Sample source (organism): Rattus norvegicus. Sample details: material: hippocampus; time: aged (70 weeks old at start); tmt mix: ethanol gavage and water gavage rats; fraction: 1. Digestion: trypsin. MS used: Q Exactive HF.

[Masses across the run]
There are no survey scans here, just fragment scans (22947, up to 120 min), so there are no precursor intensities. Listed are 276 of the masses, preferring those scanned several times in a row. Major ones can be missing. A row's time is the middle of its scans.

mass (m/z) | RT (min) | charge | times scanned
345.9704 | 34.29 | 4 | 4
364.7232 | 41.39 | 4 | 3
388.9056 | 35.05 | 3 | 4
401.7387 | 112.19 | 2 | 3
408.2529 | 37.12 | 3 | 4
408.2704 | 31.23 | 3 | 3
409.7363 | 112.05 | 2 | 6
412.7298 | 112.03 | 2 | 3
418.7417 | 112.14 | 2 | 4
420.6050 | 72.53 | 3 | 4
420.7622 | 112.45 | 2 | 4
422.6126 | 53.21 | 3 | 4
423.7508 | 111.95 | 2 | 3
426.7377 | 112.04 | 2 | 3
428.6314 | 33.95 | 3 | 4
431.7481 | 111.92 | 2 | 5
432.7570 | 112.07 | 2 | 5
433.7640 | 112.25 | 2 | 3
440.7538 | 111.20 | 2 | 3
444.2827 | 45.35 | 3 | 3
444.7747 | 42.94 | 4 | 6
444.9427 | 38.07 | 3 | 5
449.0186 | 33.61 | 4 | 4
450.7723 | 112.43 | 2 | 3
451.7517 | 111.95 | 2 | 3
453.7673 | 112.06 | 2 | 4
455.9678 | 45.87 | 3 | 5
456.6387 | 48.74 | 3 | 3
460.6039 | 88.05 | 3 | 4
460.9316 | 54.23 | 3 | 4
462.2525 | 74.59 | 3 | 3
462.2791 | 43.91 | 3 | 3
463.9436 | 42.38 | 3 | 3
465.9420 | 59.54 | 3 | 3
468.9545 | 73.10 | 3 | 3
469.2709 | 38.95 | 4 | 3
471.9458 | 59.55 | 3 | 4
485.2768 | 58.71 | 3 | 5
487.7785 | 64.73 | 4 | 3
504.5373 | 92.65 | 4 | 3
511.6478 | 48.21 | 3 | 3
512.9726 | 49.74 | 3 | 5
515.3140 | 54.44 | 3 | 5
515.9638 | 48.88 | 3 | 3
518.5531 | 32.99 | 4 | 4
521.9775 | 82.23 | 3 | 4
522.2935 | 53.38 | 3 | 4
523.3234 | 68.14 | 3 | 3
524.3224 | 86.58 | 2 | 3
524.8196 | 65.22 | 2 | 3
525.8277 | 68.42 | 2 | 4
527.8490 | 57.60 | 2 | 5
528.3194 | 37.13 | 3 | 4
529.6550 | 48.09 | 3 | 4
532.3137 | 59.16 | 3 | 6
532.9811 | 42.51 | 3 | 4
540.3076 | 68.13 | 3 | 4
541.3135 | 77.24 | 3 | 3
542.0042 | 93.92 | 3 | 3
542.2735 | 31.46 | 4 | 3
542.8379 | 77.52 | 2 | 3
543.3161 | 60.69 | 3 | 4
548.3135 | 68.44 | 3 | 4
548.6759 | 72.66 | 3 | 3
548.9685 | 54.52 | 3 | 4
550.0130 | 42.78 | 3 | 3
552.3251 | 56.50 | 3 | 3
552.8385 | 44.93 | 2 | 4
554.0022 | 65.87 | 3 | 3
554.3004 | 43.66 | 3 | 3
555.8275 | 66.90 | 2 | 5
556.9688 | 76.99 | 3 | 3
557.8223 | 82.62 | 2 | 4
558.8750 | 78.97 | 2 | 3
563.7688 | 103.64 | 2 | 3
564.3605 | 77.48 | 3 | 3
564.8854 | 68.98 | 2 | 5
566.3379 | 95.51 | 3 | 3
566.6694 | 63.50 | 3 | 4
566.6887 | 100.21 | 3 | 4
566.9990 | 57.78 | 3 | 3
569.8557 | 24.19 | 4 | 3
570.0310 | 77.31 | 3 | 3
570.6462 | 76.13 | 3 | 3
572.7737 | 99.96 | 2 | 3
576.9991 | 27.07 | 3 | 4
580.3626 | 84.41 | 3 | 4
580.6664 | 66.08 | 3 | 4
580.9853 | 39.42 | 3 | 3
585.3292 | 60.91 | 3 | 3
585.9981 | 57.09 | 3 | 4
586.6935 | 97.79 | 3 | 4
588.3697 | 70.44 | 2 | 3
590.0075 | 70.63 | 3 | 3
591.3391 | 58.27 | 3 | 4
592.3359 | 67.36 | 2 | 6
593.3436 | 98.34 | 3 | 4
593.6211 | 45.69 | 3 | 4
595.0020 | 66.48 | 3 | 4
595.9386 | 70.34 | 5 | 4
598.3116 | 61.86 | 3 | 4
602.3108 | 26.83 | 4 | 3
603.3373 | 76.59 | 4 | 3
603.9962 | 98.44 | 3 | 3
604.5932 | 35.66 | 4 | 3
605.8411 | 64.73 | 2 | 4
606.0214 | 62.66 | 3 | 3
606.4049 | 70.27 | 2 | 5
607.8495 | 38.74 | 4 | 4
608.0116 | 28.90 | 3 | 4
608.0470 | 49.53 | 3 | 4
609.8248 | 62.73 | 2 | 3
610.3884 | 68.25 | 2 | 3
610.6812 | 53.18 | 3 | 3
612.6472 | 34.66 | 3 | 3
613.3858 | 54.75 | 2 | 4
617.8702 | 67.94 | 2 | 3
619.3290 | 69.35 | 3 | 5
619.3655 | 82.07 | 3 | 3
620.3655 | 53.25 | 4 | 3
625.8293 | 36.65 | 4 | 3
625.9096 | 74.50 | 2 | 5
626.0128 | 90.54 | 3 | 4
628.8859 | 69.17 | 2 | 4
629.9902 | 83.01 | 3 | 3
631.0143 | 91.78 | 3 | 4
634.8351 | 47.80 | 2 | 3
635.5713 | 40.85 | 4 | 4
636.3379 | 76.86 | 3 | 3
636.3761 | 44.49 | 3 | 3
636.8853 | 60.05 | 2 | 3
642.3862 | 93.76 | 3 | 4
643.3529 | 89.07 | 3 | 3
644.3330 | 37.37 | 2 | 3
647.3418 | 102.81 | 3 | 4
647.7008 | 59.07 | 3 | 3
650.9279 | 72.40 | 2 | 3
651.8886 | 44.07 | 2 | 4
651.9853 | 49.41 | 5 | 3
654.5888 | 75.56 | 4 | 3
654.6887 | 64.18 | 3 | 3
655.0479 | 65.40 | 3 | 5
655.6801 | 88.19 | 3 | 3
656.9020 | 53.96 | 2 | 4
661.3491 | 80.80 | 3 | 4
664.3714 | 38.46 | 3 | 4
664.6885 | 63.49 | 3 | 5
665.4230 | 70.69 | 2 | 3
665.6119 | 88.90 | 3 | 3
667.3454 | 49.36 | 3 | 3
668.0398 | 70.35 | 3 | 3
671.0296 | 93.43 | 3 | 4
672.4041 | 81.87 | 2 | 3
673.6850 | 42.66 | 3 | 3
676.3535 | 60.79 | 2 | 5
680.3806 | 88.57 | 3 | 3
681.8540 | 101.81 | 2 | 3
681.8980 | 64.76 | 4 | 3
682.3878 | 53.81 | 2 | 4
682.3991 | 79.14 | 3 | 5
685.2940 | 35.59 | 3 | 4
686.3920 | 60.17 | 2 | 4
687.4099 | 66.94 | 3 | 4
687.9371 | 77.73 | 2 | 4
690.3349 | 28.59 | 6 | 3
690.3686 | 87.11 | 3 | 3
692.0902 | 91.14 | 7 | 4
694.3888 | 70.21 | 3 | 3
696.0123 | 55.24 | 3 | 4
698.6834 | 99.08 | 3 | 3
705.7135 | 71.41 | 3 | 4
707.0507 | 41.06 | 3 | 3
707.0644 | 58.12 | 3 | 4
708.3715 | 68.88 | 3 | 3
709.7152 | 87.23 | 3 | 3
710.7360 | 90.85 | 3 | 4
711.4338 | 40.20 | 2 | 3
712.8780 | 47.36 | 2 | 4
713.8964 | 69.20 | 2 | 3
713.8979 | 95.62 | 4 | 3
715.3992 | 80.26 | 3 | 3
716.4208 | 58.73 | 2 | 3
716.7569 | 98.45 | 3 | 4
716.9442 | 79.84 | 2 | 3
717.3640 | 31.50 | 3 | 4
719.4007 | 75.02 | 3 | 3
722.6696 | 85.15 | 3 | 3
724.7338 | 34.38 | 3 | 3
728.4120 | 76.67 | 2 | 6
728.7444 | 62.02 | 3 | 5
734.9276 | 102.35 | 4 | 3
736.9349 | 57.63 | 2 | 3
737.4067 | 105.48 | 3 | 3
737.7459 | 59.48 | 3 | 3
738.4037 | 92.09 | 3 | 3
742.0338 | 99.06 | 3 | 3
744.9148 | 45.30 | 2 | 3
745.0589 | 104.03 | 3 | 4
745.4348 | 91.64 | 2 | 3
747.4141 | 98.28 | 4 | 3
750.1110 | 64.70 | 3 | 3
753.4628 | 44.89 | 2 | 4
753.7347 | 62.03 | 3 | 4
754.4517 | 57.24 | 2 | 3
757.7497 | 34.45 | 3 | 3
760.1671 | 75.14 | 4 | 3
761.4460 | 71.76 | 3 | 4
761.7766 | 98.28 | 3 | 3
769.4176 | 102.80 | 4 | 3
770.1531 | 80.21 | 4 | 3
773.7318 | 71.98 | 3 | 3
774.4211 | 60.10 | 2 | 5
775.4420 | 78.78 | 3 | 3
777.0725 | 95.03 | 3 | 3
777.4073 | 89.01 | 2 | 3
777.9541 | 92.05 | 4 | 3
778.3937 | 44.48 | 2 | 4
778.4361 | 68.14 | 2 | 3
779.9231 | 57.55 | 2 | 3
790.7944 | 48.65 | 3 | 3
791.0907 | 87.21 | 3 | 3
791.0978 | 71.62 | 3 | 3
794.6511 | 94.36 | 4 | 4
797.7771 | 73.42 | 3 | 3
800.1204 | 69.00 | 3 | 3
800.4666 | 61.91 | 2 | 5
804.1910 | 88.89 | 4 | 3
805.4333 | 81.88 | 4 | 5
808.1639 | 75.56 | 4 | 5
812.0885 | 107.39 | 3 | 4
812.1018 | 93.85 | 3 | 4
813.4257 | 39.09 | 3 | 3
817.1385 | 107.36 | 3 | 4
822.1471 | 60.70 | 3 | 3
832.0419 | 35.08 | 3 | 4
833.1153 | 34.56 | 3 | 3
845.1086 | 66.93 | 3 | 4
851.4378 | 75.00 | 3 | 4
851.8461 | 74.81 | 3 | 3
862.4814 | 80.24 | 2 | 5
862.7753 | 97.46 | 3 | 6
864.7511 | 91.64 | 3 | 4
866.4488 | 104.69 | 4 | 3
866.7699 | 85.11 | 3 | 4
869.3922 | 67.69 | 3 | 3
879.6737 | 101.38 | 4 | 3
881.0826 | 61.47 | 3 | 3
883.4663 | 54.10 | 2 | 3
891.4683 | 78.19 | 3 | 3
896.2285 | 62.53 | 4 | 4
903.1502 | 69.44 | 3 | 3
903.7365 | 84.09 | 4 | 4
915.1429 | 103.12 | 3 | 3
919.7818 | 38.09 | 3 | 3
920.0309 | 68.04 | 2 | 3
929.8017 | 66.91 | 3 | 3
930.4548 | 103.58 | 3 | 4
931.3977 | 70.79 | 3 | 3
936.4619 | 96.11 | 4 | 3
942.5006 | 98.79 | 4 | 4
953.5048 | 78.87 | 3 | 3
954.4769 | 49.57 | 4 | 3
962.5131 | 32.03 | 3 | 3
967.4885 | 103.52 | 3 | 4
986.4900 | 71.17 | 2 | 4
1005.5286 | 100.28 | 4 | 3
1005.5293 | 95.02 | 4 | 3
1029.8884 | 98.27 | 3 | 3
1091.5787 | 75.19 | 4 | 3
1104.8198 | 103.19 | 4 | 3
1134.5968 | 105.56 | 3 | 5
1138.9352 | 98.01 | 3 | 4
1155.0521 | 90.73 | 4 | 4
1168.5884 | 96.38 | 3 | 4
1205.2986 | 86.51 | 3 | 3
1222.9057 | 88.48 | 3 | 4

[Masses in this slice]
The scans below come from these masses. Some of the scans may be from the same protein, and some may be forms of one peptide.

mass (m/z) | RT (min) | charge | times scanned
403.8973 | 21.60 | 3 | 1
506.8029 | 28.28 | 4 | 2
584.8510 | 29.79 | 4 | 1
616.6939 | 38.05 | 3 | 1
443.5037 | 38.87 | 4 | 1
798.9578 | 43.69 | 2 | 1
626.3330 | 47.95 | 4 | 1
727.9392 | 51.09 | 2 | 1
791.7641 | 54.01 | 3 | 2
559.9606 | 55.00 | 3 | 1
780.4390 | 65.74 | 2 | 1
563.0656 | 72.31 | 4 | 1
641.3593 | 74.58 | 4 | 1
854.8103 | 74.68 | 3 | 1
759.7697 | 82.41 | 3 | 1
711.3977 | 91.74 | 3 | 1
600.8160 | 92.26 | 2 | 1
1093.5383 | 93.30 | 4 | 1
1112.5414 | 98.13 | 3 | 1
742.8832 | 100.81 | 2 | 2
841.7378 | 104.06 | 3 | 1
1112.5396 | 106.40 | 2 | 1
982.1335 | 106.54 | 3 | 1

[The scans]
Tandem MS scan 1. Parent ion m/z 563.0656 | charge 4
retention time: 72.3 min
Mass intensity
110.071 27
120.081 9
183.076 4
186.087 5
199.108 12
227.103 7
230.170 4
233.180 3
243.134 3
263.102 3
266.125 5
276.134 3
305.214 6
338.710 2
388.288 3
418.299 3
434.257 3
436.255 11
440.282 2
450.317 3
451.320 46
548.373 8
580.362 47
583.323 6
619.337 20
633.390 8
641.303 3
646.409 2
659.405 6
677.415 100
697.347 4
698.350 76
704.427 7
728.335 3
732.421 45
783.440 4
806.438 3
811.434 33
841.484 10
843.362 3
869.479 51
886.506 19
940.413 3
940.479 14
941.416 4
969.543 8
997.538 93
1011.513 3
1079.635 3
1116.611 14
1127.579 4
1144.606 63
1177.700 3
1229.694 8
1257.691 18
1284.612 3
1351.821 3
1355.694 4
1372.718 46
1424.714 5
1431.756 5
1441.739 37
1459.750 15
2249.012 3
Leading candidate: (+304.21)-EANIHQFIDSLPEK(+304.21), 0.99
Explained peaks:
* 451.320 = y1
* 580.362 = y2
* 677.415 = y3
* 434.257 = b1
* 619.337 = b3
* 732.421 = b4
* 869.479 = b5
* 997.538 = b6
* 1144.606 = b7
* 1257.691 = b8
* 1372.718 = b9
* 1459.750 = b10
* 659.405 = y3-H2O
* 1127.579 = b7-NH3
* 1355.694 = b9-NH3
* 1441.739 = b10-H2O
* 704.427 = a4
* 841.484 = a5
* 969.543 = a6
* 1116.611 = a7
* 1229.694 = a8
* 1431.756 = a10
* 186.087 = int AN
* 199.108 = int PE-CO
* 227.103 = int PE
* 266.125 = int HQ
* 276.134 = int QF
* 110.071 = immonium H
* 120.081 = immonium F
* 305.214 = whole tag

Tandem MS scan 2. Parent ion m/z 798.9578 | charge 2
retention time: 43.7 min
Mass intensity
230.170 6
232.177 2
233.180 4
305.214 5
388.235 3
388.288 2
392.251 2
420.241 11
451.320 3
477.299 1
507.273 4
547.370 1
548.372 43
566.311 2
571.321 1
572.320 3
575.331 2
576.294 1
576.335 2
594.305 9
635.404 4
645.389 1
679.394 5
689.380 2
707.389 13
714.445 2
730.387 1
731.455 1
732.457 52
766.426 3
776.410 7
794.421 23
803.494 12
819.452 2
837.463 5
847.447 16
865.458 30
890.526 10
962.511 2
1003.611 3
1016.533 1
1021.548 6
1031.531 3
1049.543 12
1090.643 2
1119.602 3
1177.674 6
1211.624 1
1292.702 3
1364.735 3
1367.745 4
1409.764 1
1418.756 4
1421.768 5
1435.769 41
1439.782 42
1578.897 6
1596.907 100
Leading candidate: (+304.21)-DSSLSAPSPK(+304.21), 0.99
Explained peaks:
* 451.320 = y1
* 548.372 = y2
* 635.404 = y3
* 732.457 = y4
* 803.494 = y5
* 890.526 = y6
* 1003.611 = y7
* 1090.643 = y8
* 1177.674 = y9
* 420.241 = b1
* 507.273 = b2
* 594.305 = b3
* 707.389 = b4
* 794.421 = b5
* 865.458 = b6
* 962.511 = b7
* 1049.543 = b8
* 714.445 = y4-H2O
* 576.294 = b3-H2O
* 689.380 = b4-H2O
* 776.410 = b5-H2O
* 847.447 = b6-H2O
* 1031.531 = b8-H2O
* 392.251 = a1
* 566.311 = a3
* 679.394 = a4
* 766.426 = a5
* 837.463 = a6
* 1021.548 = a8
* 1596.907 = precursor
* 305.214 = whole tag

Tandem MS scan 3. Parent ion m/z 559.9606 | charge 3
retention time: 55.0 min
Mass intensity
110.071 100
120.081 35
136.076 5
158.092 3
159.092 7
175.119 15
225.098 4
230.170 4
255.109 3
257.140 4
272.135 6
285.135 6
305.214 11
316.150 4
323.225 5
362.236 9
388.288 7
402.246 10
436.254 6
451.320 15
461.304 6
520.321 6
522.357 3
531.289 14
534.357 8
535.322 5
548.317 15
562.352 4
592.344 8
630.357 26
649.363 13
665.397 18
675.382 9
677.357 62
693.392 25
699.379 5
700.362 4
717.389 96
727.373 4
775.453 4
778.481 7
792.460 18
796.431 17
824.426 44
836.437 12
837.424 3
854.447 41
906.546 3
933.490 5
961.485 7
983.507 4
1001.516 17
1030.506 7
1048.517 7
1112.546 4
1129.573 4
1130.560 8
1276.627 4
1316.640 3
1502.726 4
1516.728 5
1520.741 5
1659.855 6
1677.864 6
Leading candidate: (+304.21)-GWEFHSVELNR, 0.99
Explained peaks:
* 175.119 = y1
* 402.246 = y3
* 531.289 = y4
* 630.357 = y5
* 717.389 = y6
* 854.447 = y7
* 1001.516 = y8
* 1130.560 = y9
* 1316.640 = y10
* 362.236 = b1
* 548.317 = b2
* 677.357 = b3
* 824.426 = b4
* 961.485 = b5
* 1048.517 = b6
* 1276.627 = b8
* 158.092 = y1-NH3
* 272.135 = y2-NH3
* 257.140 = y4-H2O++
* 699.379 = y6-H2O
* 700.362 = y6-NH3
* 836.437 = y7-H2O
* 837.424 = y7-NH3
* 983.507 = y8-H2O
* 1112.546 = y9-H2O
* 1030.506 = b6-H2O
* 1129.573 = b7-H2O
* 520.321 = a2
* 649.363 = a3
* 796.431 = a4
* 933.490 = a5
* 1677.864 = precursor
* 225.098 = int HS
* 285.135 = int FH
* 316.150 = int SVE
* 110.071 = immonium H
* 120.081 = immonium F
* 159.092 = immonium W
* 305.214 = whole tag

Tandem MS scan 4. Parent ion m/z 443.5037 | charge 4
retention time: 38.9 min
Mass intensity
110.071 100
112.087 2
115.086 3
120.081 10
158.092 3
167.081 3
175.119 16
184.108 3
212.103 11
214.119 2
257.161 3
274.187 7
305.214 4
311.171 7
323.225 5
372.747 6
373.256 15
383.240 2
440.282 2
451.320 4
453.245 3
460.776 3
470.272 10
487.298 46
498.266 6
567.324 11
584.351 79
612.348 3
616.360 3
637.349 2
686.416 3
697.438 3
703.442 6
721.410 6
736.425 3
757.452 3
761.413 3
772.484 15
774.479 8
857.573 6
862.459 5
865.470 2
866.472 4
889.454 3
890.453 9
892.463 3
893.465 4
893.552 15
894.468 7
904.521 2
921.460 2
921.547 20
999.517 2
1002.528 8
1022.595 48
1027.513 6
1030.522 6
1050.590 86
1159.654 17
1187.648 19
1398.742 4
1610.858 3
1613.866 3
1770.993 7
Leading candidate: (+304.21)-RLEAFEHPNVVR, 0.99
Explained peaks:
* 175.119 = y1
* 274.187 = y2
* 373.256 = y3
* 487.298 = y4
* 584.351 = y5
* 721.410 = y6
* 703.442 = b3
* 774.479 = b4
* 921.547 = b5
* 1050.590 = b6
* 1187.648 = b7
* 1398.742 = b9
* 158.092 = y1-NH3
* 257.161 = y2-NH3
* 470.272 = y4-NH3
* 567.324 = y5-NH3
* 686.416 = b3-NH3
* 757.452 = b4-NH3
* 904.521 = b5-NH3
* 893.552 = a5
* 1022.595 = a6
* 1159.654 = a7
* 1770.993 = precursor
* 184.108 = int PN-CO
* 212.103 = int PN
* 214.119 = int NV
* 311.171 = int PNV
* 110.071 = immonium H
* 112.087 = immonium R-NH3
* 120.081 = immonium F
* 305.214 = whole tag

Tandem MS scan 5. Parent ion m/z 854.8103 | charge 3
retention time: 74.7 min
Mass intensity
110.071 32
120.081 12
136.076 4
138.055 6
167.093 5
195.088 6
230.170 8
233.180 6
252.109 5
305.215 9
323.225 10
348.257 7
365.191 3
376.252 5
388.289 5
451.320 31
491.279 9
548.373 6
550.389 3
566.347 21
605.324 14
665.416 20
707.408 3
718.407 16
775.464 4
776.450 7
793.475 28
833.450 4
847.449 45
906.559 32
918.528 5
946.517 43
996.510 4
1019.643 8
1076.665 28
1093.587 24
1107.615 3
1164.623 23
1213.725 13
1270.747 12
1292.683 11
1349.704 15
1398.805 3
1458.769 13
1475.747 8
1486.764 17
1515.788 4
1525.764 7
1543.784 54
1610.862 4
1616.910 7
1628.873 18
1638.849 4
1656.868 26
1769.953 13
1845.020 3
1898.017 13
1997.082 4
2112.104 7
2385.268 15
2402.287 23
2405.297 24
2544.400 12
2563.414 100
Leading candidate: (+304.21)-ADNIEVFAQGHGIIQVDK(+304.21), 0.99
Explained peaks:
* 451.320 = y1
* 566.347 = y2
* 665.416 = y3
* 793.475 = y4
* 906.559 = y5
* 1019.643 = y6
* 1076.665 = y7
* 1213.725 = y8
* 1270.747 = y9
* 1398.805 = y10
* 1616.910 = y12
* 1845.020 = y14
* 376.252 = b1
* 491.279 = b2
* 605.324 = b3
* 718.407 = b4
* 847.449 = b5
* 946.517 = b6
* 1093.587 = b7
* 1164.623 = b8
* 1292.683 = b9
* 1349.704 = b10
* 1486.764 = b11
* 1543.784 = b12
* 1656.868 = b13
* 1769.953 = b14
* 1898.017 = b15
* 1997.082 = b16
* 2112.104 = b17
* 775.464 = y4-H2O
* 776.450 = y4-NH3
* 1525.764 = b12-H2O
* 1638.849 = b13-H2O
* 348.257 = a1
* 918.528 = a6
* 1458.769 = a11
* 1515.788 = a12
* 1628.873 = a13
* 167.093 = int GH-CO
* 195.088 = int GH
* 252.109 = int GHG
* 365.191 = int GHGI
* 110.071 = immonium H
* 120.081 = immonium F
* 305.215 = whole tag

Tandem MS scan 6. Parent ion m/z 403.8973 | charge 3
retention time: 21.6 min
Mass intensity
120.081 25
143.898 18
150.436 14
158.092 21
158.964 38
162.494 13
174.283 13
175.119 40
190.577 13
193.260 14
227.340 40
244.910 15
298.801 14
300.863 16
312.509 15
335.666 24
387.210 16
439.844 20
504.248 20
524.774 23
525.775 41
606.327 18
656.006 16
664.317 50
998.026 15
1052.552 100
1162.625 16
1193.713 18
Leading candidate: no reliable match

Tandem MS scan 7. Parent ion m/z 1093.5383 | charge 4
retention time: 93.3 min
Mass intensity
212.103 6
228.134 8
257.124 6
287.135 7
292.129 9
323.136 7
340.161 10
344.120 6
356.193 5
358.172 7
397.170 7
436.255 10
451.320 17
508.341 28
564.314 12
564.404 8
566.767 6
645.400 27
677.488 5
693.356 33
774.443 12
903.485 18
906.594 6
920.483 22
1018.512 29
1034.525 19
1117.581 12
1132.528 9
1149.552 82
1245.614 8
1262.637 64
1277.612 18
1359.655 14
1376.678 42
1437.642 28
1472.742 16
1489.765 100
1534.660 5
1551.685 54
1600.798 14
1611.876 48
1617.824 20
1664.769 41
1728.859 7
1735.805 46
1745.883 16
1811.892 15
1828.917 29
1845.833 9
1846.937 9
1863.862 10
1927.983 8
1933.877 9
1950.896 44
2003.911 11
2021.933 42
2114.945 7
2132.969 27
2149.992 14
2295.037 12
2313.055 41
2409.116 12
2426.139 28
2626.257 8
Leading candidate: (+304.21)-MQELNNDINLQQTVIYQASQALNC(+57.02)C(+57.02)VDEEHGK(+304.21), 0.99
Explained peaks:
* 451.320 = y1
* 508.341 = y2
* 645.400 = y3
* 774.443 = y4
* 903.485 = y5
* 1018.512 = y6
* 1117.581 = y7
* 1277.612 = y8
* 1437.642 = y9
* 1551.685 = y10
* 1664.769 = y11
* 1735.805 = y12
* 1863.862 = y13
* 1950.896 = y14
* 2021.933 = y15
* 2149.992 = y16
* 2313.055 = y17
* 2426.139 = y18
* 2626.257 = y20
* 436.255 = b1
* 564.314 = b2
* 693.356 = b3
* 920.483 = b5
* 1034.525 = b6
* 1149.552 = b7
* 1262.637 = b8
* 1376.678 = b9
* 1489.765 = b10
* 1617.824 = b11
* 1745.883 = b12
* 1846.937 = b13
* 1534.660 = y10-NH3
* 1933.877 = y14-NH3
* 2003.911 = y15-H2O
* 2132.969 = y16-NH3
* 2295.037 = y17-H2O
* 2409.116 = y18-NH3
* 1132.528 = b7-NH3
* 1245.614 = b8-NH3
* 1359.655 = b9-NH3
* 1472.742 = b10-NH3
* 1600.798 = b11-NH3
* 1728.859 = b12-NH3
* 1828.917 = b13-H2O
* 1927.983 = b14-H2O
* 228.134 = int LN
* 257.124 = int QQ
* 287.135 = int QAS
* 292.129 = int YQ
* 340.161 = int QQT-H2O
* 344.120 = int NND
* 356.193 = int NLQ
* 358.172 = int QQT

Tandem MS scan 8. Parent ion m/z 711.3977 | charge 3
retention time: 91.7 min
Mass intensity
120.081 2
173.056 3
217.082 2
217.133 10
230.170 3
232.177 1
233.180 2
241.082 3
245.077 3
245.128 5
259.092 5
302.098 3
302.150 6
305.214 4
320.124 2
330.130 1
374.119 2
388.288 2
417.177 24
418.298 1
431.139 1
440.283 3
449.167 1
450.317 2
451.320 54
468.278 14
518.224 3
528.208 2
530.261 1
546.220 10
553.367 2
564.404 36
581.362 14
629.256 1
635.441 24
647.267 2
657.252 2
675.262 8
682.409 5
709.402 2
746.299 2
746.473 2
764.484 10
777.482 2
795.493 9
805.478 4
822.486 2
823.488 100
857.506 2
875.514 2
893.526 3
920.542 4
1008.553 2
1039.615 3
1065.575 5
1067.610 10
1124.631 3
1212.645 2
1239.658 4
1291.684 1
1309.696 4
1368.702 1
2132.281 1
Leading candidate: (+304.21)-YIELPFGDEEALK(+304.21), 0.99
Explained peaks:
* 451.320 = y1
* 564.404 = y2
* 635.441 = y3
* 764.484 = y4
* 893.526 = y5
* 1008.553 = y6
* 1065.575 = y7
* 1212.645 = y8
* 1309.696 = y9
* 468.278 = b1
* 581.362 = b2
* 823.488 = b4
* 920.542 = b5
* 1067.610 = b6
* 1124.631 = b7
* 1239.658 = b8
* 1368.702 = b9
* 746.473 = y4-H2O
* 875.514 = y5-H2O
* 1291.684 = y9-H2O
* 805.478 = b4-H2O
* 440.283 = a1
* 553.367 = a2
* 682.409 = a3
* 795.493 = a4
* 1039.615 = a6
* 173.056 = int GD
* 217.082 = int DE-CO
* 217.133 = int PF-CO
* 241.082 = int EE-H2O
* 245.077 = int DE
* 245.128 = int PF
* 259.092 = int EE
* 302.098 = int GDE
* 302.150 = int PFG
* 320.124 = int FGD
* 330.130 = int EEA
* 374.119 = int DEE
* 417.177 = int PFGD
* 431.139 = int GDEE
* 449.167 = int FGDE
* 546.220 = int PFGDE
* 675.262 = int PFGDEE
* 120.081 = immonium F
* 305.214 = whole tag

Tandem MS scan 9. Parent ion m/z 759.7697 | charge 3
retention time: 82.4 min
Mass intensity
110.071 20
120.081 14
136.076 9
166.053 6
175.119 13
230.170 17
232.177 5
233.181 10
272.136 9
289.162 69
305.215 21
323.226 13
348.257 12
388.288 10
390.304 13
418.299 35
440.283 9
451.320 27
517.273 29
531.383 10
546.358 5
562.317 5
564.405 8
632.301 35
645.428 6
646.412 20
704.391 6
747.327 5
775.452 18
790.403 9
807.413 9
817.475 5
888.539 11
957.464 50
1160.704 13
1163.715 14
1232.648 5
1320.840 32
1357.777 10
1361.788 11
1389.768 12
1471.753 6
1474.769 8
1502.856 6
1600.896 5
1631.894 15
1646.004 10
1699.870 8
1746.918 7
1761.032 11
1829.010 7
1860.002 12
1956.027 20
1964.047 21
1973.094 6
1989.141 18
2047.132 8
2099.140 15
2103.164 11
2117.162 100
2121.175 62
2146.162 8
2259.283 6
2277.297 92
Leading candidate: (+304.21)-ILDEIK(+304.21)PLDDLN(+0.98)NR, 0.99
Explained peaks:
* 175.119 = y1
* 289.162 = y2
* 517.273 = y4
* 632.301 = y5
* 747.327 = y6
* 957.464 = y8
* 1389.768 = y9
* 1502.856 = y10
* 1631.894 = y11
* 1746.918 = y12
* 1860.002 = y13
* 418.299 = b1
* 531.383 = b2
* 646.412 = b3
* 775.452 = b4
* 888.539 = b5
* 1320.840 = b6
* 1646.004 = b9
* 1761.032 = b10
* 1989.141 = b12
* 272.136 = y2-NH3
* 390.304 = a1
* 2277.297 = precursor
* 305.215 = whole tag

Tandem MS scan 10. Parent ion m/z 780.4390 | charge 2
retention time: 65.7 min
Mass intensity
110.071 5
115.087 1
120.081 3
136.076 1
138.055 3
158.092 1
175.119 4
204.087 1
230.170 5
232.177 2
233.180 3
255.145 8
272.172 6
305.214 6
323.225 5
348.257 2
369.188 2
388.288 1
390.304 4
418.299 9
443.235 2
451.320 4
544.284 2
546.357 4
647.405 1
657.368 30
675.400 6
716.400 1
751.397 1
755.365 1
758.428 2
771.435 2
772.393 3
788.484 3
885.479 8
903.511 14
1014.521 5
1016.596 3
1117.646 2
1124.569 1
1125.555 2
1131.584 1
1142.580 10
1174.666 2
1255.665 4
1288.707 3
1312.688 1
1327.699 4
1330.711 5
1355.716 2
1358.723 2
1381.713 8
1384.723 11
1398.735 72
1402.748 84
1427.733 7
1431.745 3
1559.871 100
Leading candidate: (+304.21)-LQELDLTGNPR, 0.99
Explained peaks:
* 175.119 = y1
* 272.172 = y2
* 443.235 = y4
* 544.284 = y5
* 657.368 = y6
* 772.393 = y7
* 885.479 = y8
* 1014.521 = y9
* 1142.580 = y10
* 418.299 = b1
* 546.357 = b2
* 675.400 = b3
* 788.484 = b4
* 903.511 = b5
* 1016.596 = b6
* 1117.646 = b7
* 1174.666 = b8
* 1288.707 = b9
* 158.092 = y1-NH3
* 255.145 = y2-NH3
* 369.188 = y3-NH3
* 755.365 = y7-NH3
* 1124.569 = y10-H2O
* 1125.555 = y10-NH3
* 390.304 = a1
* 647.405 = a3
* 771.435 = precursor-H2O++
* 1559.871 = precursor
* 305.214 = whole tag

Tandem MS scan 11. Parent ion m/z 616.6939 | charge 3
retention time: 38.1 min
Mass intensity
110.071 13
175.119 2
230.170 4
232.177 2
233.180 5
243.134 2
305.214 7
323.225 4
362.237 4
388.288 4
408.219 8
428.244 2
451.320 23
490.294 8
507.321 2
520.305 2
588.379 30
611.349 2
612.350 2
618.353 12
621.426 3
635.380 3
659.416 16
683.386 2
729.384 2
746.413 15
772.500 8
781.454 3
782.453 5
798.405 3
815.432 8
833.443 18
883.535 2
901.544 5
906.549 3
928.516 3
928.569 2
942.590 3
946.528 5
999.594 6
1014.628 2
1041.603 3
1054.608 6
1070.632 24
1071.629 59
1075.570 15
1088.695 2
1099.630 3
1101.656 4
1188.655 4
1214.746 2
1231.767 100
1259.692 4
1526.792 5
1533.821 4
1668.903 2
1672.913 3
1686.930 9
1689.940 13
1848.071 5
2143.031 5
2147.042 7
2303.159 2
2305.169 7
Leading candidate: (+304.21)-GQQQSLELAHK(+304.21) picked at isotope +1, 0.99
Explained peaks:
* 451.320 = y1
* 588.379 = y2
* 659.416 = y3
* 772.500 = y4
* 901.544 = y5
* 1014.628 = y6
* 1101.656 = y7
* 362.237 = b1
* 490.294 = b2
* 618.353 = b3
* 746.413 = b4
* 833.443 = b5
* 946.528 = b6
* 1075.570 = b7
* 1188.655 = b8
* 1259.692 = b9
* 883.535 = y5-H2O
* 729.384 = b4-NH3
* 815.432 = b5-H2O
* 928.516 = b6-H2O
* 110.071 = immonium H
* 305.214 = whole tag

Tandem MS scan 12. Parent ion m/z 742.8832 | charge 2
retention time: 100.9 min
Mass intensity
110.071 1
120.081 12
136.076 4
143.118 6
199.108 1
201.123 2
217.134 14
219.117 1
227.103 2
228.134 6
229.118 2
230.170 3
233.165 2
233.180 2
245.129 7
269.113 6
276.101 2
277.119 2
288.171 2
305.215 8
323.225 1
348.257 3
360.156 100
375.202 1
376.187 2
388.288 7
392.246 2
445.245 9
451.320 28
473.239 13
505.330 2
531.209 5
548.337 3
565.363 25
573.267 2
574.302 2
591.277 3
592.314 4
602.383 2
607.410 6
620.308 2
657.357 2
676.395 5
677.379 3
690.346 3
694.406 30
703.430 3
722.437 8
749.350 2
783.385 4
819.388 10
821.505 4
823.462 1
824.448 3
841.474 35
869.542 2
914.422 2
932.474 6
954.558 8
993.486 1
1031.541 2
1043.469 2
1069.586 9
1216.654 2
Leading candidate: unassigned

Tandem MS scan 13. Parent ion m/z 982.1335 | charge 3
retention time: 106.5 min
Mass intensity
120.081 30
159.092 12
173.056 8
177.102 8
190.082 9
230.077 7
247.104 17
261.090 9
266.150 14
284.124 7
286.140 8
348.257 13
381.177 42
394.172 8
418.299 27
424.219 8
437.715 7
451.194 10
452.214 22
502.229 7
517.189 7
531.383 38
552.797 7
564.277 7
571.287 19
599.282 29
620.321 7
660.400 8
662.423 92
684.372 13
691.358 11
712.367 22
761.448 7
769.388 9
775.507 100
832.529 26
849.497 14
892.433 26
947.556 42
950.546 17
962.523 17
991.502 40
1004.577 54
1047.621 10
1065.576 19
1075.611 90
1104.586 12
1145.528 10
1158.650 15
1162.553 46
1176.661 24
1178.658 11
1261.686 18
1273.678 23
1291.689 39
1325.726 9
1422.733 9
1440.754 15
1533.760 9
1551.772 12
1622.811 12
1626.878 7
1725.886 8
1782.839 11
Leading candidate: (+304.21)-IIMIGDGATDMEAC(+57.02)PPADAFIGFGGN, 0.99
Explained peaks:
* 190.082 = y2
* 247.104 = y3
* 394.172 = y4
* 451.194 = y5
* 564.277 = y6
* 1162.553 = y12
* 418.299 = b1
* 531.383 = b2
* 662.423 = b3
* 775.507 = b4
* 832.529 = b5
* 947.556 = b6
* 1004.577 = b7
* 1075.611 = b8
* 1176.661 = b9
* 1291.689 = b10
* 1422.733 = b11
* 1551.772 = b12
* 1622.811 = b13
* 1782.839 = b14
* 173.056 = y2-NH3
* 230.077 = y3-NH3
* 1145.528 = y12-NH3
* 1158.650 = b9-H2O
* 1273.678 = b10-H2O
* 1533.760 = b12-H2O
* 1047.621 = a8
* 261.090 = int ME
* 266.150 = int PPA
* 284.124 = int PAD
* 286.140 = int IGD
* 381.177 = int PPAD
* 452.214 = int PPADA
* 502.229 = int PADAF
* 599.282 = int PPADAF
* 120.081 = immonium F

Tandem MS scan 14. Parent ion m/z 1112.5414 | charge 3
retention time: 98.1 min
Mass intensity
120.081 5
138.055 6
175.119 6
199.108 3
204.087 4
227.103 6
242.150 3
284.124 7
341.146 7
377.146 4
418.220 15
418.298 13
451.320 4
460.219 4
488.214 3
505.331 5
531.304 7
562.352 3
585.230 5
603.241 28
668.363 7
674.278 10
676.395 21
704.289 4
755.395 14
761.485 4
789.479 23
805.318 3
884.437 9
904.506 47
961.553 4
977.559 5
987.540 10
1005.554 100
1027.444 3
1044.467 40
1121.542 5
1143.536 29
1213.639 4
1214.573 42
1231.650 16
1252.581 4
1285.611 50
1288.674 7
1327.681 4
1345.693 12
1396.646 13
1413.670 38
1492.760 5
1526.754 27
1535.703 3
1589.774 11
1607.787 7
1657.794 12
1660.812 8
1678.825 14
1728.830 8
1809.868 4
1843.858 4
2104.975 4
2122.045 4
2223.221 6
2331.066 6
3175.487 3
Leading candidate: (+304.21)-ISGNIDTPEGGFDAMLQAAVC(+57.02)ESHIGWR, 0.99
Explained peaks:
* 175.119 = y1
* 418.220 = y3
* 531.304 = y4
* 668.363 = y5
* 755.395 = y6
* 884.437 = y7
* 1044.467 = y8
* 1143.536 = y9
* 1214.573 = y10
* 1285.611 = y11
* 1413.670 = y12
* 1526.754 = y13
* 1657.794 = y14
* 1728.830 = y15
* 1843.858 = y16
* 2104.975 = y19
* 2331.066 = y21
* 418.298 = b1
* 505.331 = b2
* 562.352 = b3
* 676.395 = b4
* 789.479 = b5
* 904.506 = b6
* 1005.554 = b7
* 1231.650 = b9
* 1288.674 = b10
* 1345.693 = b11
* 1492.760 = b12
* 1607.787 = b13
* 1678.825 = b14
* 1809.868 = b15
* 2122.045 = b18
* 1027.444 = y8-NH3
* 1396.646 = y12-NH3
* 987.540 = b7-H2O
* 1213.639 = b9-H2O
* 1327.681 = b11-H2O
* 1589.774 = b13-H2O
* 1660.812 = b14-H2O
* 761.485 = a5
* 977.559 = a7
* 199.108 = int TP
* 227.103 = int PE
* 242.150 = int LQ
* 284.124 = int PEG
* 341.146 = int PEGG
* 377.146 = int GGFD
* 488.214 = int PEGGF
* 603.241 = int PEGGFD
* 120.081 = immonium F

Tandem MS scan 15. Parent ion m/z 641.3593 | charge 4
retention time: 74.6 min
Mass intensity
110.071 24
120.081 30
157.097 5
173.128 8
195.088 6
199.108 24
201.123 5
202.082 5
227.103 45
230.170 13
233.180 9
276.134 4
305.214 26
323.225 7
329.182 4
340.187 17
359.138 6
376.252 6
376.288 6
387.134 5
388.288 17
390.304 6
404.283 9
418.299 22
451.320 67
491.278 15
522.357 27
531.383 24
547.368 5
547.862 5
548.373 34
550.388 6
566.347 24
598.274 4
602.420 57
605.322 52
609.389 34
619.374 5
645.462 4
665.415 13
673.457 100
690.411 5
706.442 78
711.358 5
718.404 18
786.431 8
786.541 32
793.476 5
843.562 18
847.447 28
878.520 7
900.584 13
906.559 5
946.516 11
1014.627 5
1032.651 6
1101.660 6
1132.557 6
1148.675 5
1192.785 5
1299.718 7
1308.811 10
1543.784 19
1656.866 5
Same neutral mass as scan 5, in a different charge state and at about the same time. Recurring here: scan 5's b6, b12, b13, y1, y2, y3, y4 and y5.
Leading candidate: (+304.21)-ADNIEVFAQGHGIIQVDK(+304.21), 0.99
Explained peaks:
* 451.320 = y1
* 566.347 = y2
* 665.415 = y3
* 793.476 = y4
* 906.559 = y5
* 376.252 = b1
* 491.278 = b2
* 605.322 = b3
* 718.404 = b4
* 847.447 = b5
* 946.516 = b6
* 1543.784 = b12
* 1656.866 = b13
* 690.411 = a4
* 110.071 = immonium H
* 120.081 = immonium F
* 305.214 = whole tag

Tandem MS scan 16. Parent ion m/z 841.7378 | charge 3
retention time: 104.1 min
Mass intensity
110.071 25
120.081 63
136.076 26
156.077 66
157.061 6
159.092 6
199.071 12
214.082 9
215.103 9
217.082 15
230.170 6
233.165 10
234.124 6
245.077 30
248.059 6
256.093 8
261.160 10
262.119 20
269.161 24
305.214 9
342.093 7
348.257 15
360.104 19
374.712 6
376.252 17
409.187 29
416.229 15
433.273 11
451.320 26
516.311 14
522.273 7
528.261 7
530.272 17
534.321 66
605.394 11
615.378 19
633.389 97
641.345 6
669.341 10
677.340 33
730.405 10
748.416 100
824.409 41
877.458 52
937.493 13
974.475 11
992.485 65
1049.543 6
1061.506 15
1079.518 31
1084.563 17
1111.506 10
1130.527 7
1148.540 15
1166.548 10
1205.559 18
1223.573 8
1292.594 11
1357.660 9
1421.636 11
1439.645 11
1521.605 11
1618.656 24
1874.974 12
Leading candidate: (+304.21)-AGTVDEDSSGSEFLFFNFLH, 0.99
Explained peaks:
* 156.077 = y1
* 269.161 = y2
* 416.229 = y3
* 530.272 = y4
* 677.340 = y5
* 824.409 = y6
* 937.493 = y7
* 1084.563 = y8
* 1357.660 = y11
* 376.252 = b1
* 433.273 = b2
* 534.321 = b3
* 633.389 = b4
* 748.416 = b5
* 877.458 = b6
* 992.485 = b7
* 1079.518 = b8
* 1166.548 = b9
* 1223.573 = b10
* 1439.645 = b12
* 516.311 = b3-H2O
* 615.378 = b4-H2O
* 730.405 = b5-H2O
* 974.475 = b7-H2O
* 1061.506 = b8-H2O
* 1148.540 = b9-H2O
* 1205.559 = b10-H2O
* 1292.594 = b11-H2O
* 1421.636 = b12-H2O
* 348.257 = a1
* 605.394 = a4
* 199.071 = int SE-H2O
* 215.103 = int VD
* 217.082 = int SE
* 233.165 = int FL-CO
* 234.124 = int FN-CO
* 245.077 = int DE
* 261.160 = int FL
* 262.119 = int FN
* 342.093 = int DED-H2O
* 360.104 = int DED
* 409.187 = int FFN
* 522.273 = int LFFN
* 110.071 = immonium H
* 120.081 = immonium F
* 305.214 = whole tag

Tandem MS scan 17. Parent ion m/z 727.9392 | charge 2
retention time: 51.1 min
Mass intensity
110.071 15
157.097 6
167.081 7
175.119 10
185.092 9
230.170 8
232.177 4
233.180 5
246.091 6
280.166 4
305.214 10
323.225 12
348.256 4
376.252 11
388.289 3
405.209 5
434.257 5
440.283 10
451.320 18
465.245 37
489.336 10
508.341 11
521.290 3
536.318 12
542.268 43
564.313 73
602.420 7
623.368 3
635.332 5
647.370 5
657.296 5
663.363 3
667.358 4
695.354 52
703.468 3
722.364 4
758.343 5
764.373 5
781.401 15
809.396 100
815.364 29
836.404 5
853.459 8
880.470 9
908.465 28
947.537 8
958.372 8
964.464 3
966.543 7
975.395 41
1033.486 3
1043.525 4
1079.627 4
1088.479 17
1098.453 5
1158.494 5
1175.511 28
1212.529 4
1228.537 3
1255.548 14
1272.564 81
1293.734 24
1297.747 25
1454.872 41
Leading candidate: (+304.21)-AIITEDGK(+304.21), 0.90
Explained peaks:
* 451.320 = y1
* 508.341 = y2
* 623.368 = y3
* 853.459 = y5
* 966.543 = y6
* 1079.627 = y7
* 376.252 = b1
* 489.336 = b2
* 602.420 = b3
* 703.468 = b4
* 947.537 = b6
* 348.256 = a1
* 1454.872 = precursor
* 305.214 = whole tag
Looks chimeric with: (+304.21)-C(+57.02)VMNVPSLC(+57.02)GTDHTER [z=3] - y1 175.119, y3 405.209, y4 542.268, b2 564.313, y5 657.296, b3 695.354, y6 758.343, b4 809.396, y7 815.364, b5 908.465, y8 975.395, y9 1088.479, y10 1175.511, y11 1272.564

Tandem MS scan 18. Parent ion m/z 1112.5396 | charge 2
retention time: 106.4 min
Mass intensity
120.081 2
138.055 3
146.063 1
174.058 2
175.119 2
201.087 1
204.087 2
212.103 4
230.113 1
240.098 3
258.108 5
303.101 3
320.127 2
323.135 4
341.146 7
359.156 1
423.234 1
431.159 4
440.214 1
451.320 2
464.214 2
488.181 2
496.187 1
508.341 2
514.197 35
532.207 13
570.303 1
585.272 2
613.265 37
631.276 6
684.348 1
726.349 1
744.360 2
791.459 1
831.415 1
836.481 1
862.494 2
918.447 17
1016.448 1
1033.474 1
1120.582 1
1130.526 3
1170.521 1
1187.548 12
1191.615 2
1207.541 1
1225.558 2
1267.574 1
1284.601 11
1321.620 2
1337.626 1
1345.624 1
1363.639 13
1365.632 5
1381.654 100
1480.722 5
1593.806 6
Leading candidate: (+42.01)-MEQTVLVPPGPDSFNFFTR, 0.99
Explained peaks:
* 175.119 = y1
* 423.234 = y3
* 570.303 = y4
* 684.348 = y5
* 831.415 = y6
* 918.447 = y7
* 1033.474 = y8
* 1130.526 = y9
* 1187.548 = y10
* 1284.601 = y11
* 1381.654 = y12
* 1480.722 = y13
* 1593.806 = y14
* 174.058 = b1
* 303.101 = b2
* 431.159 = b3
* 532.207 = b4
* 631.276 = b5
* 744.360 = b6
* 1191.615 = b11
* 1016.448 = y8-NH3
* 1170.521 = y10-NH3
* 585.272 = y10-H2O++
* 1267.574 = y11-NH3
* 1363.639 = y12-H2O
* 514.197 = b4-H2O
* 613.265 = b5-H2O
* 726.349 = b6-H2O
* 146.063 = a1
* 212.103 = int QT-H2O
* 230.113 = int QT
* 240.098 = int EQ-H2O
* 258.108 = int EQ
* 341.146 = int EQT-H2O
* 359.156 = int EQT
* 464.214 = int PPGPD
* 120.081 = immonium F

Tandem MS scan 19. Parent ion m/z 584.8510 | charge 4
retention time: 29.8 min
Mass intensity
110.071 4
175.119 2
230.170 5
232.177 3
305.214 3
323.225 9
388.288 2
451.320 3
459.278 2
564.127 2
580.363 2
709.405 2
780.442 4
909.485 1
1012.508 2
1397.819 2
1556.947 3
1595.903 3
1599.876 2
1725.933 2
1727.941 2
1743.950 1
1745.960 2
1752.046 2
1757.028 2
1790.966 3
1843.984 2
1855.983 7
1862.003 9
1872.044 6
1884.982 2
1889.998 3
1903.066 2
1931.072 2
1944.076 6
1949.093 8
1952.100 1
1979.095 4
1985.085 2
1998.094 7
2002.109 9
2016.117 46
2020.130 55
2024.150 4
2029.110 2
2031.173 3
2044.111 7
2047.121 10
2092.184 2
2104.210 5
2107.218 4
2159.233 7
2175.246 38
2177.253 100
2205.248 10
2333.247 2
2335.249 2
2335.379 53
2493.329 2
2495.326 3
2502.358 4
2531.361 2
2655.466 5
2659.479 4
Leading candidate: (+304.21)-K(+304.21)EEK(+304.21)EAEEK(+304.21), 0.90
Explained peaks:
* 451.320 = y1
* 580.363 = y2
* 709.405 = y3
* 780.442 = y4
* 909.485 = y5
* 1599.876 = y8
* 1556.947 = b5
* 1757.028 = b7
* 305.214 = whole tag

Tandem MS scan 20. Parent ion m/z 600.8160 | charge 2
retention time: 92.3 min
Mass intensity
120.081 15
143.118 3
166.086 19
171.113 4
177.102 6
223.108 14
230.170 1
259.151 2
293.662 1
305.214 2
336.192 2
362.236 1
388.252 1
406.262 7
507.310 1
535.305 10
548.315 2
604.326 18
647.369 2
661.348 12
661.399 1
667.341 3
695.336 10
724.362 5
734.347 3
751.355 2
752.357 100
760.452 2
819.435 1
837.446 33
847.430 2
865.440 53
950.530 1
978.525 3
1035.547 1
Leading candidate: (+304.21)-TEC(+57.02)GLLGF, 0.99
Explained peaks:
* 166.086 = y1
* 223.108 = y2
* 336.192 = y3
* 406.262 = b1
* 535.305 = b2
* 695.336 = b3
* 752.357 = b4
* 865.440 = b5
* 978.525 = b6
* 1035.547 = b7
* 734.347 = b4-H2O
* 847.430 = b5-H2O
* 507.310 = a2
* 667.341 = a3
* 724.362 = a4
* 837.446 = a5
* 950.530 = a6
* 143.118 = int GL-CO
* 171.113 = int GL
* 120.081 = immonium F
* 305.214 = whole tag

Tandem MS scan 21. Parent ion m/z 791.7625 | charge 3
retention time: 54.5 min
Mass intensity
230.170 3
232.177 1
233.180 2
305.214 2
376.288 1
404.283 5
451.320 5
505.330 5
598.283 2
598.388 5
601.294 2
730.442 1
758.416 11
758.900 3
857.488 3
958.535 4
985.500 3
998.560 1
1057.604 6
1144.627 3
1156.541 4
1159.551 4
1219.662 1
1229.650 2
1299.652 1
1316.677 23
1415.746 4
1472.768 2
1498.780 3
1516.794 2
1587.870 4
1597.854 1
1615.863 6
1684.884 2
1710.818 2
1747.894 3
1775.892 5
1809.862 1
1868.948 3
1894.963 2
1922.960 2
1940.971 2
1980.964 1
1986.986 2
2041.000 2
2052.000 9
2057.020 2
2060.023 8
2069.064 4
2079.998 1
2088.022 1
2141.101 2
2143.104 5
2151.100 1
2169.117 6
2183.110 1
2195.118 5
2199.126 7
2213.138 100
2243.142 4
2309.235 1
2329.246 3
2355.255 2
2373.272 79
Leading candidate: (+304.21)-VTPQREEGDVTVC(+57.02)FK(+304.21), 0.99
Explained peaks:
* 451.320 = y1
* 598.388 = y2
* 758.416 = y3
* 857.488 = y4
* 958.535 = y5
* 1057.604 = y6
* 1229.650 = y8
* 1868.948 = y13
* 985.500 = y14++
* 404.283 = b1
* 505.330 = b2
* 730.442 = b4
* 1144.627 = b7
* 1316.677 = b9
* 1415.746 = b10
* 1516.794 = b11
* 758.900 = b11++
* 1615.863 = b12
* 1775.892 = b13
* 1922.960 = b14
* 998.560 = b6-NH3
* 1299.652 = b9-NH3
* 1498.780 = b11-H2O
* 1597.854 = b12-H2O
* 376.288 = a1
* 1587.870 = a12
* 1747.894 = a13
* 1894.963 = a14
* 2373.272 = precursor
* 305.214 = whole tag

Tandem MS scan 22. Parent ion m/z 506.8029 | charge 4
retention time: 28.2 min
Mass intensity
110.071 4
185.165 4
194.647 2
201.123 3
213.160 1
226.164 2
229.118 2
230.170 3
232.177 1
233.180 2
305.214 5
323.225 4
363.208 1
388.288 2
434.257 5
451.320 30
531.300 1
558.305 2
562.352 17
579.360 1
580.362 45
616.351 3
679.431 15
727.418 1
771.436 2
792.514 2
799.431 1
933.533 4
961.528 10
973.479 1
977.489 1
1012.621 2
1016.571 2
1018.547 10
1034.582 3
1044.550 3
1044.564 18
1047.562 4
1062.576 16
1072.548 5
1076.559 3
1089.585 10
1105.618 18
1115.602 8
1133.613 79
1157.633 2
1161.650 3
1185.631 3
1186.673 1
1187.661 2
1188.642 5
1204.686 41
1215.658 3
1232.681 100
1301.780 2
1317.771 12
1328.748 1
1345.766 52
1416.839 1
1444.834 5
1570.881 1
Leading candidate: (+304.21)-EHRPHTAVLVEK(+304.21), 0.99
Explained peaks:
* 451.320 = y1
* 226.164 = y1++
* 580.362 = y2
* 679.431 = y3
* 792.514 = y4
* 434.257 = b1
* 727.418 = b3
* 961.528 = b5
* 1062.576 = b6
* 1133.613 = b7
* 1232.681 = b8
* 1345.766 = b9
* 1444.834 = b10
* 562.352 = y2-H2O
* 1044.564 = b6-H2O
* 1115.602 = b7-H2O
* 558.305 = b7-H2O++
* 1215.658 = b8-NH3
* 1328.748 = b9-NH3
* 933.533 = a5
* 1034.582 = a6
* 1105.618 = a7
* 1204.686 = a8
* 1317.771 = a9
* 1416.839 = a10
* 185.165 = int VL-CO
* 201.123 = int VE-CO
* 213.160 = int VL
* 229.118 = int VE
* 110.071 = immonium H
* 305.214 = whole tag

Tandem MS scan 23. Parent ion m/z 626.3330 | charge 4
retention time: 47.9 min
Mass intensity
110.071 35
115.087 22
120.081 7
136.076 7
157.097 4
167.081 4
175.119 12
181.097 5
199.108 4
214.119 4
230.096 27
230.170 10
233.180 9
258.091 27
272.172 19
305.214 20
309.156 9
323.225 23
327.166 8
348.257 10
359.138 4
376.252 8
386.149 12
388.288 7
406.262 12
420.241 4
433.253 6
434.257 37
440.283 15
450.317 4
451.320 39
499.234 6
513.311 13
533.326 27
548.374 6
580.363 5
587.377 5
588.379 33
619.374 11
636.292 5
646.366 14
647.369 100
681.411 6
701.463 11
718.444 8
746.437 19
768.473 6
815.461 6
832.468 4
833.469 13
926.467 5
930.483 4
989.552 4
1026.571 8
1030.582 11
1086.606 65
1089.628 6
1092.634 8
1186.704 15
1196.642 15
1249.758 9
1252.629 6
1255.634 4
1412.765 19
Leading candidate: (+304.21)-EVNVSPC(+57.02)PTQPC(+57.02)QLHK(+304.21), 0.99
Explained peaks:
* 451.320 = y1
* 588.379 = y2
* 701.463 = y3
* 989.552 = y5
* 1086.606 = y6
* 1412.765 = y9
* 434.257 = b1
* 533.326 = b2
* 647.369 = b3
* 746.437 = b4
* 833.469 = b5
* 815.461 = b5-H2O
* 406.262 = a1
* 619.374 = a3
* 718.444 = a4
* 181.097 = int PT-H2O
* 199.108 = int PT
* 214.119 = int VN
* 230.096 = int PC(+57.02)-CO
* 258.091 = int PC(+57.02)
* 309.156 = int PTQ-H2O
* 327.166 = int PTQ
* 359.138 = int C(+57.02)PT
* 386.149 = int QPC(+57.02)
* 499.234 = int PC(+57.02)QL
* 636.292 = int PC(+57.02)QLH
* 110.071 = immonium H
* 305.214 = whole tag

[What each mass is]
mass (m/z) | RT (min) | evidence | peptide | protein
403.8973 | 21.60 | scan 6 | unassigned | -
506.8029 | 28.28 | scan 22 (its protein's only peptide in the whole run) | (+304.21)-EHRPHTAVLVEK(+304.21) | Trim26 (rests on one peptide)
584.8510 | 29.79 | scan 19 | (+304.21)-K(+304.21)EEK(+304.21)EAEEK(+304.21) | Cplx2
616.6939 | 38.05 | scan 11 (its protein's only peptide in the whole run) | (+304.21)-GQQQSLELAHK(+304.21) picked at isotope +1 | Zdbf2 (rests on one peptide)
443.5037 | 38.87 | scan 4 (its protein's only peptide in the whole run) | (+304.21)-RLEAFEHPNVVR | Cdk4 (rests on one peptide)
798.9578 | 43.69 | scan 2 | (+304.21)-DSSLSAPSPK(+304.21) | Anln
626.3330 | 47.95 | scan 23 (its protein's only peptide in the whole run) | (+304.21)-EVNVSPC(+57.02)PTQPC(+57.02)QLHK(+304.21) | Npc2 (rests on one peptide)
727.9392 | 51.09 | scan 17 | (+304.21)-AIITEDGK(+304.21) | Phlpp1
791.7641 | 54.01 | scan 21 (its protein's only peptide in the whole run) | (+304.21)-VTPQREEGDVTVC(+57.02)FK(+304.21) | Dctn4 (rests on one peptide)
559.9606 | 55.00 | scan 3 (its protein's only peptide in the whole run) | (+304.21)-GWEFHSVELNR | Elapor1 (rests on one peptide)
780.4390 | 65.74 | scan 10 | (+304.21)-LQELDLTGNPR | Phlpp1
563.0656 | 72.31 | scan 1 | (+304.21)-EANIHQFIDSLPEK(+304.21) | Abcb1a
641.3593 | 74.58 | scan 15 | (+304.21)-ADNIEVFAQGHGIIQVDK(+304.21) | Tpp2
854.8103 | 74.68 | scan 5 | (+304.21)-ADNIEVFAQGHGIIQVDK(+304.21) | Tpp2
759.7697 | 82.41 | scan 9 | (+304.21)-ILDEIK(+304.21)PLDDLN(+0.98)NR | Scn1a
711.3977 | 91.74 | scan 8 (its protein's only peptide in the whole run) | (+304.21)-YIELPFGDEEALK(+304.21) | Ctss (rests on one peptide)
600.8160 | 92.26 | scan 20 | (+304.21)-TEC(+57.02)GLLGF | Atp2b2 (or a close relative)
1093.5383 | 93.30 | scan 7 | (+304.21)-MQELNNDINLQQTVIYQASQALNC(+57.02)C(+57.02)VDEEHGK(+304.21) | Anln
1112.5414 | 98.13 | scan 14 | (+304.21)-ISGNIDTPEGGFDAMLQAAVC(+57.02)ESHIGWR | Itgb8
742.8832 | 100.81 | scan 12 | unassigned | -
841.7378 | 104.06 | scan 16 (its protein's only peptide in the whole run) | (+304.21)-AGTVDEDSSGSEFLFFNFLH | Celsr2 (rests on one peptide)
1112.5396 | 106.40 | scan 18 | (+42.01)-MEQTVLVPPGPDSFNFFTR | Scn1a
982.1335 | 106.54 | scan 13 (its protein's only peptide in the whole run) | (+304.21)-IIMIGDGATDMEAC(+57.02)PPADAFIGFGGN | Psph (rests on one peptide)

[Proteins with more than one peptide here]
- Scans 2 and 7: 2 peptides of Anillin, actin binding protein (Anln, A0A8I6AE50). These scans cover residues 625-634 and 710-741 of its 1134 residues.
- Scans 9 and 18: 2 peptides of Sodium channel protein type 1 subunit alpha (Scn1a, P04774). These scans cover residues 1-19 and 1044-1057 of its 2009 residues.
- Scans 10 and 17: 2 peptides of PH domain leucine-rich repeat protein phosphatase 1 (Phlpp1, Q9WTR8). These scans cover residues 1093-1103 and 1287-1294 of its 1696 residues.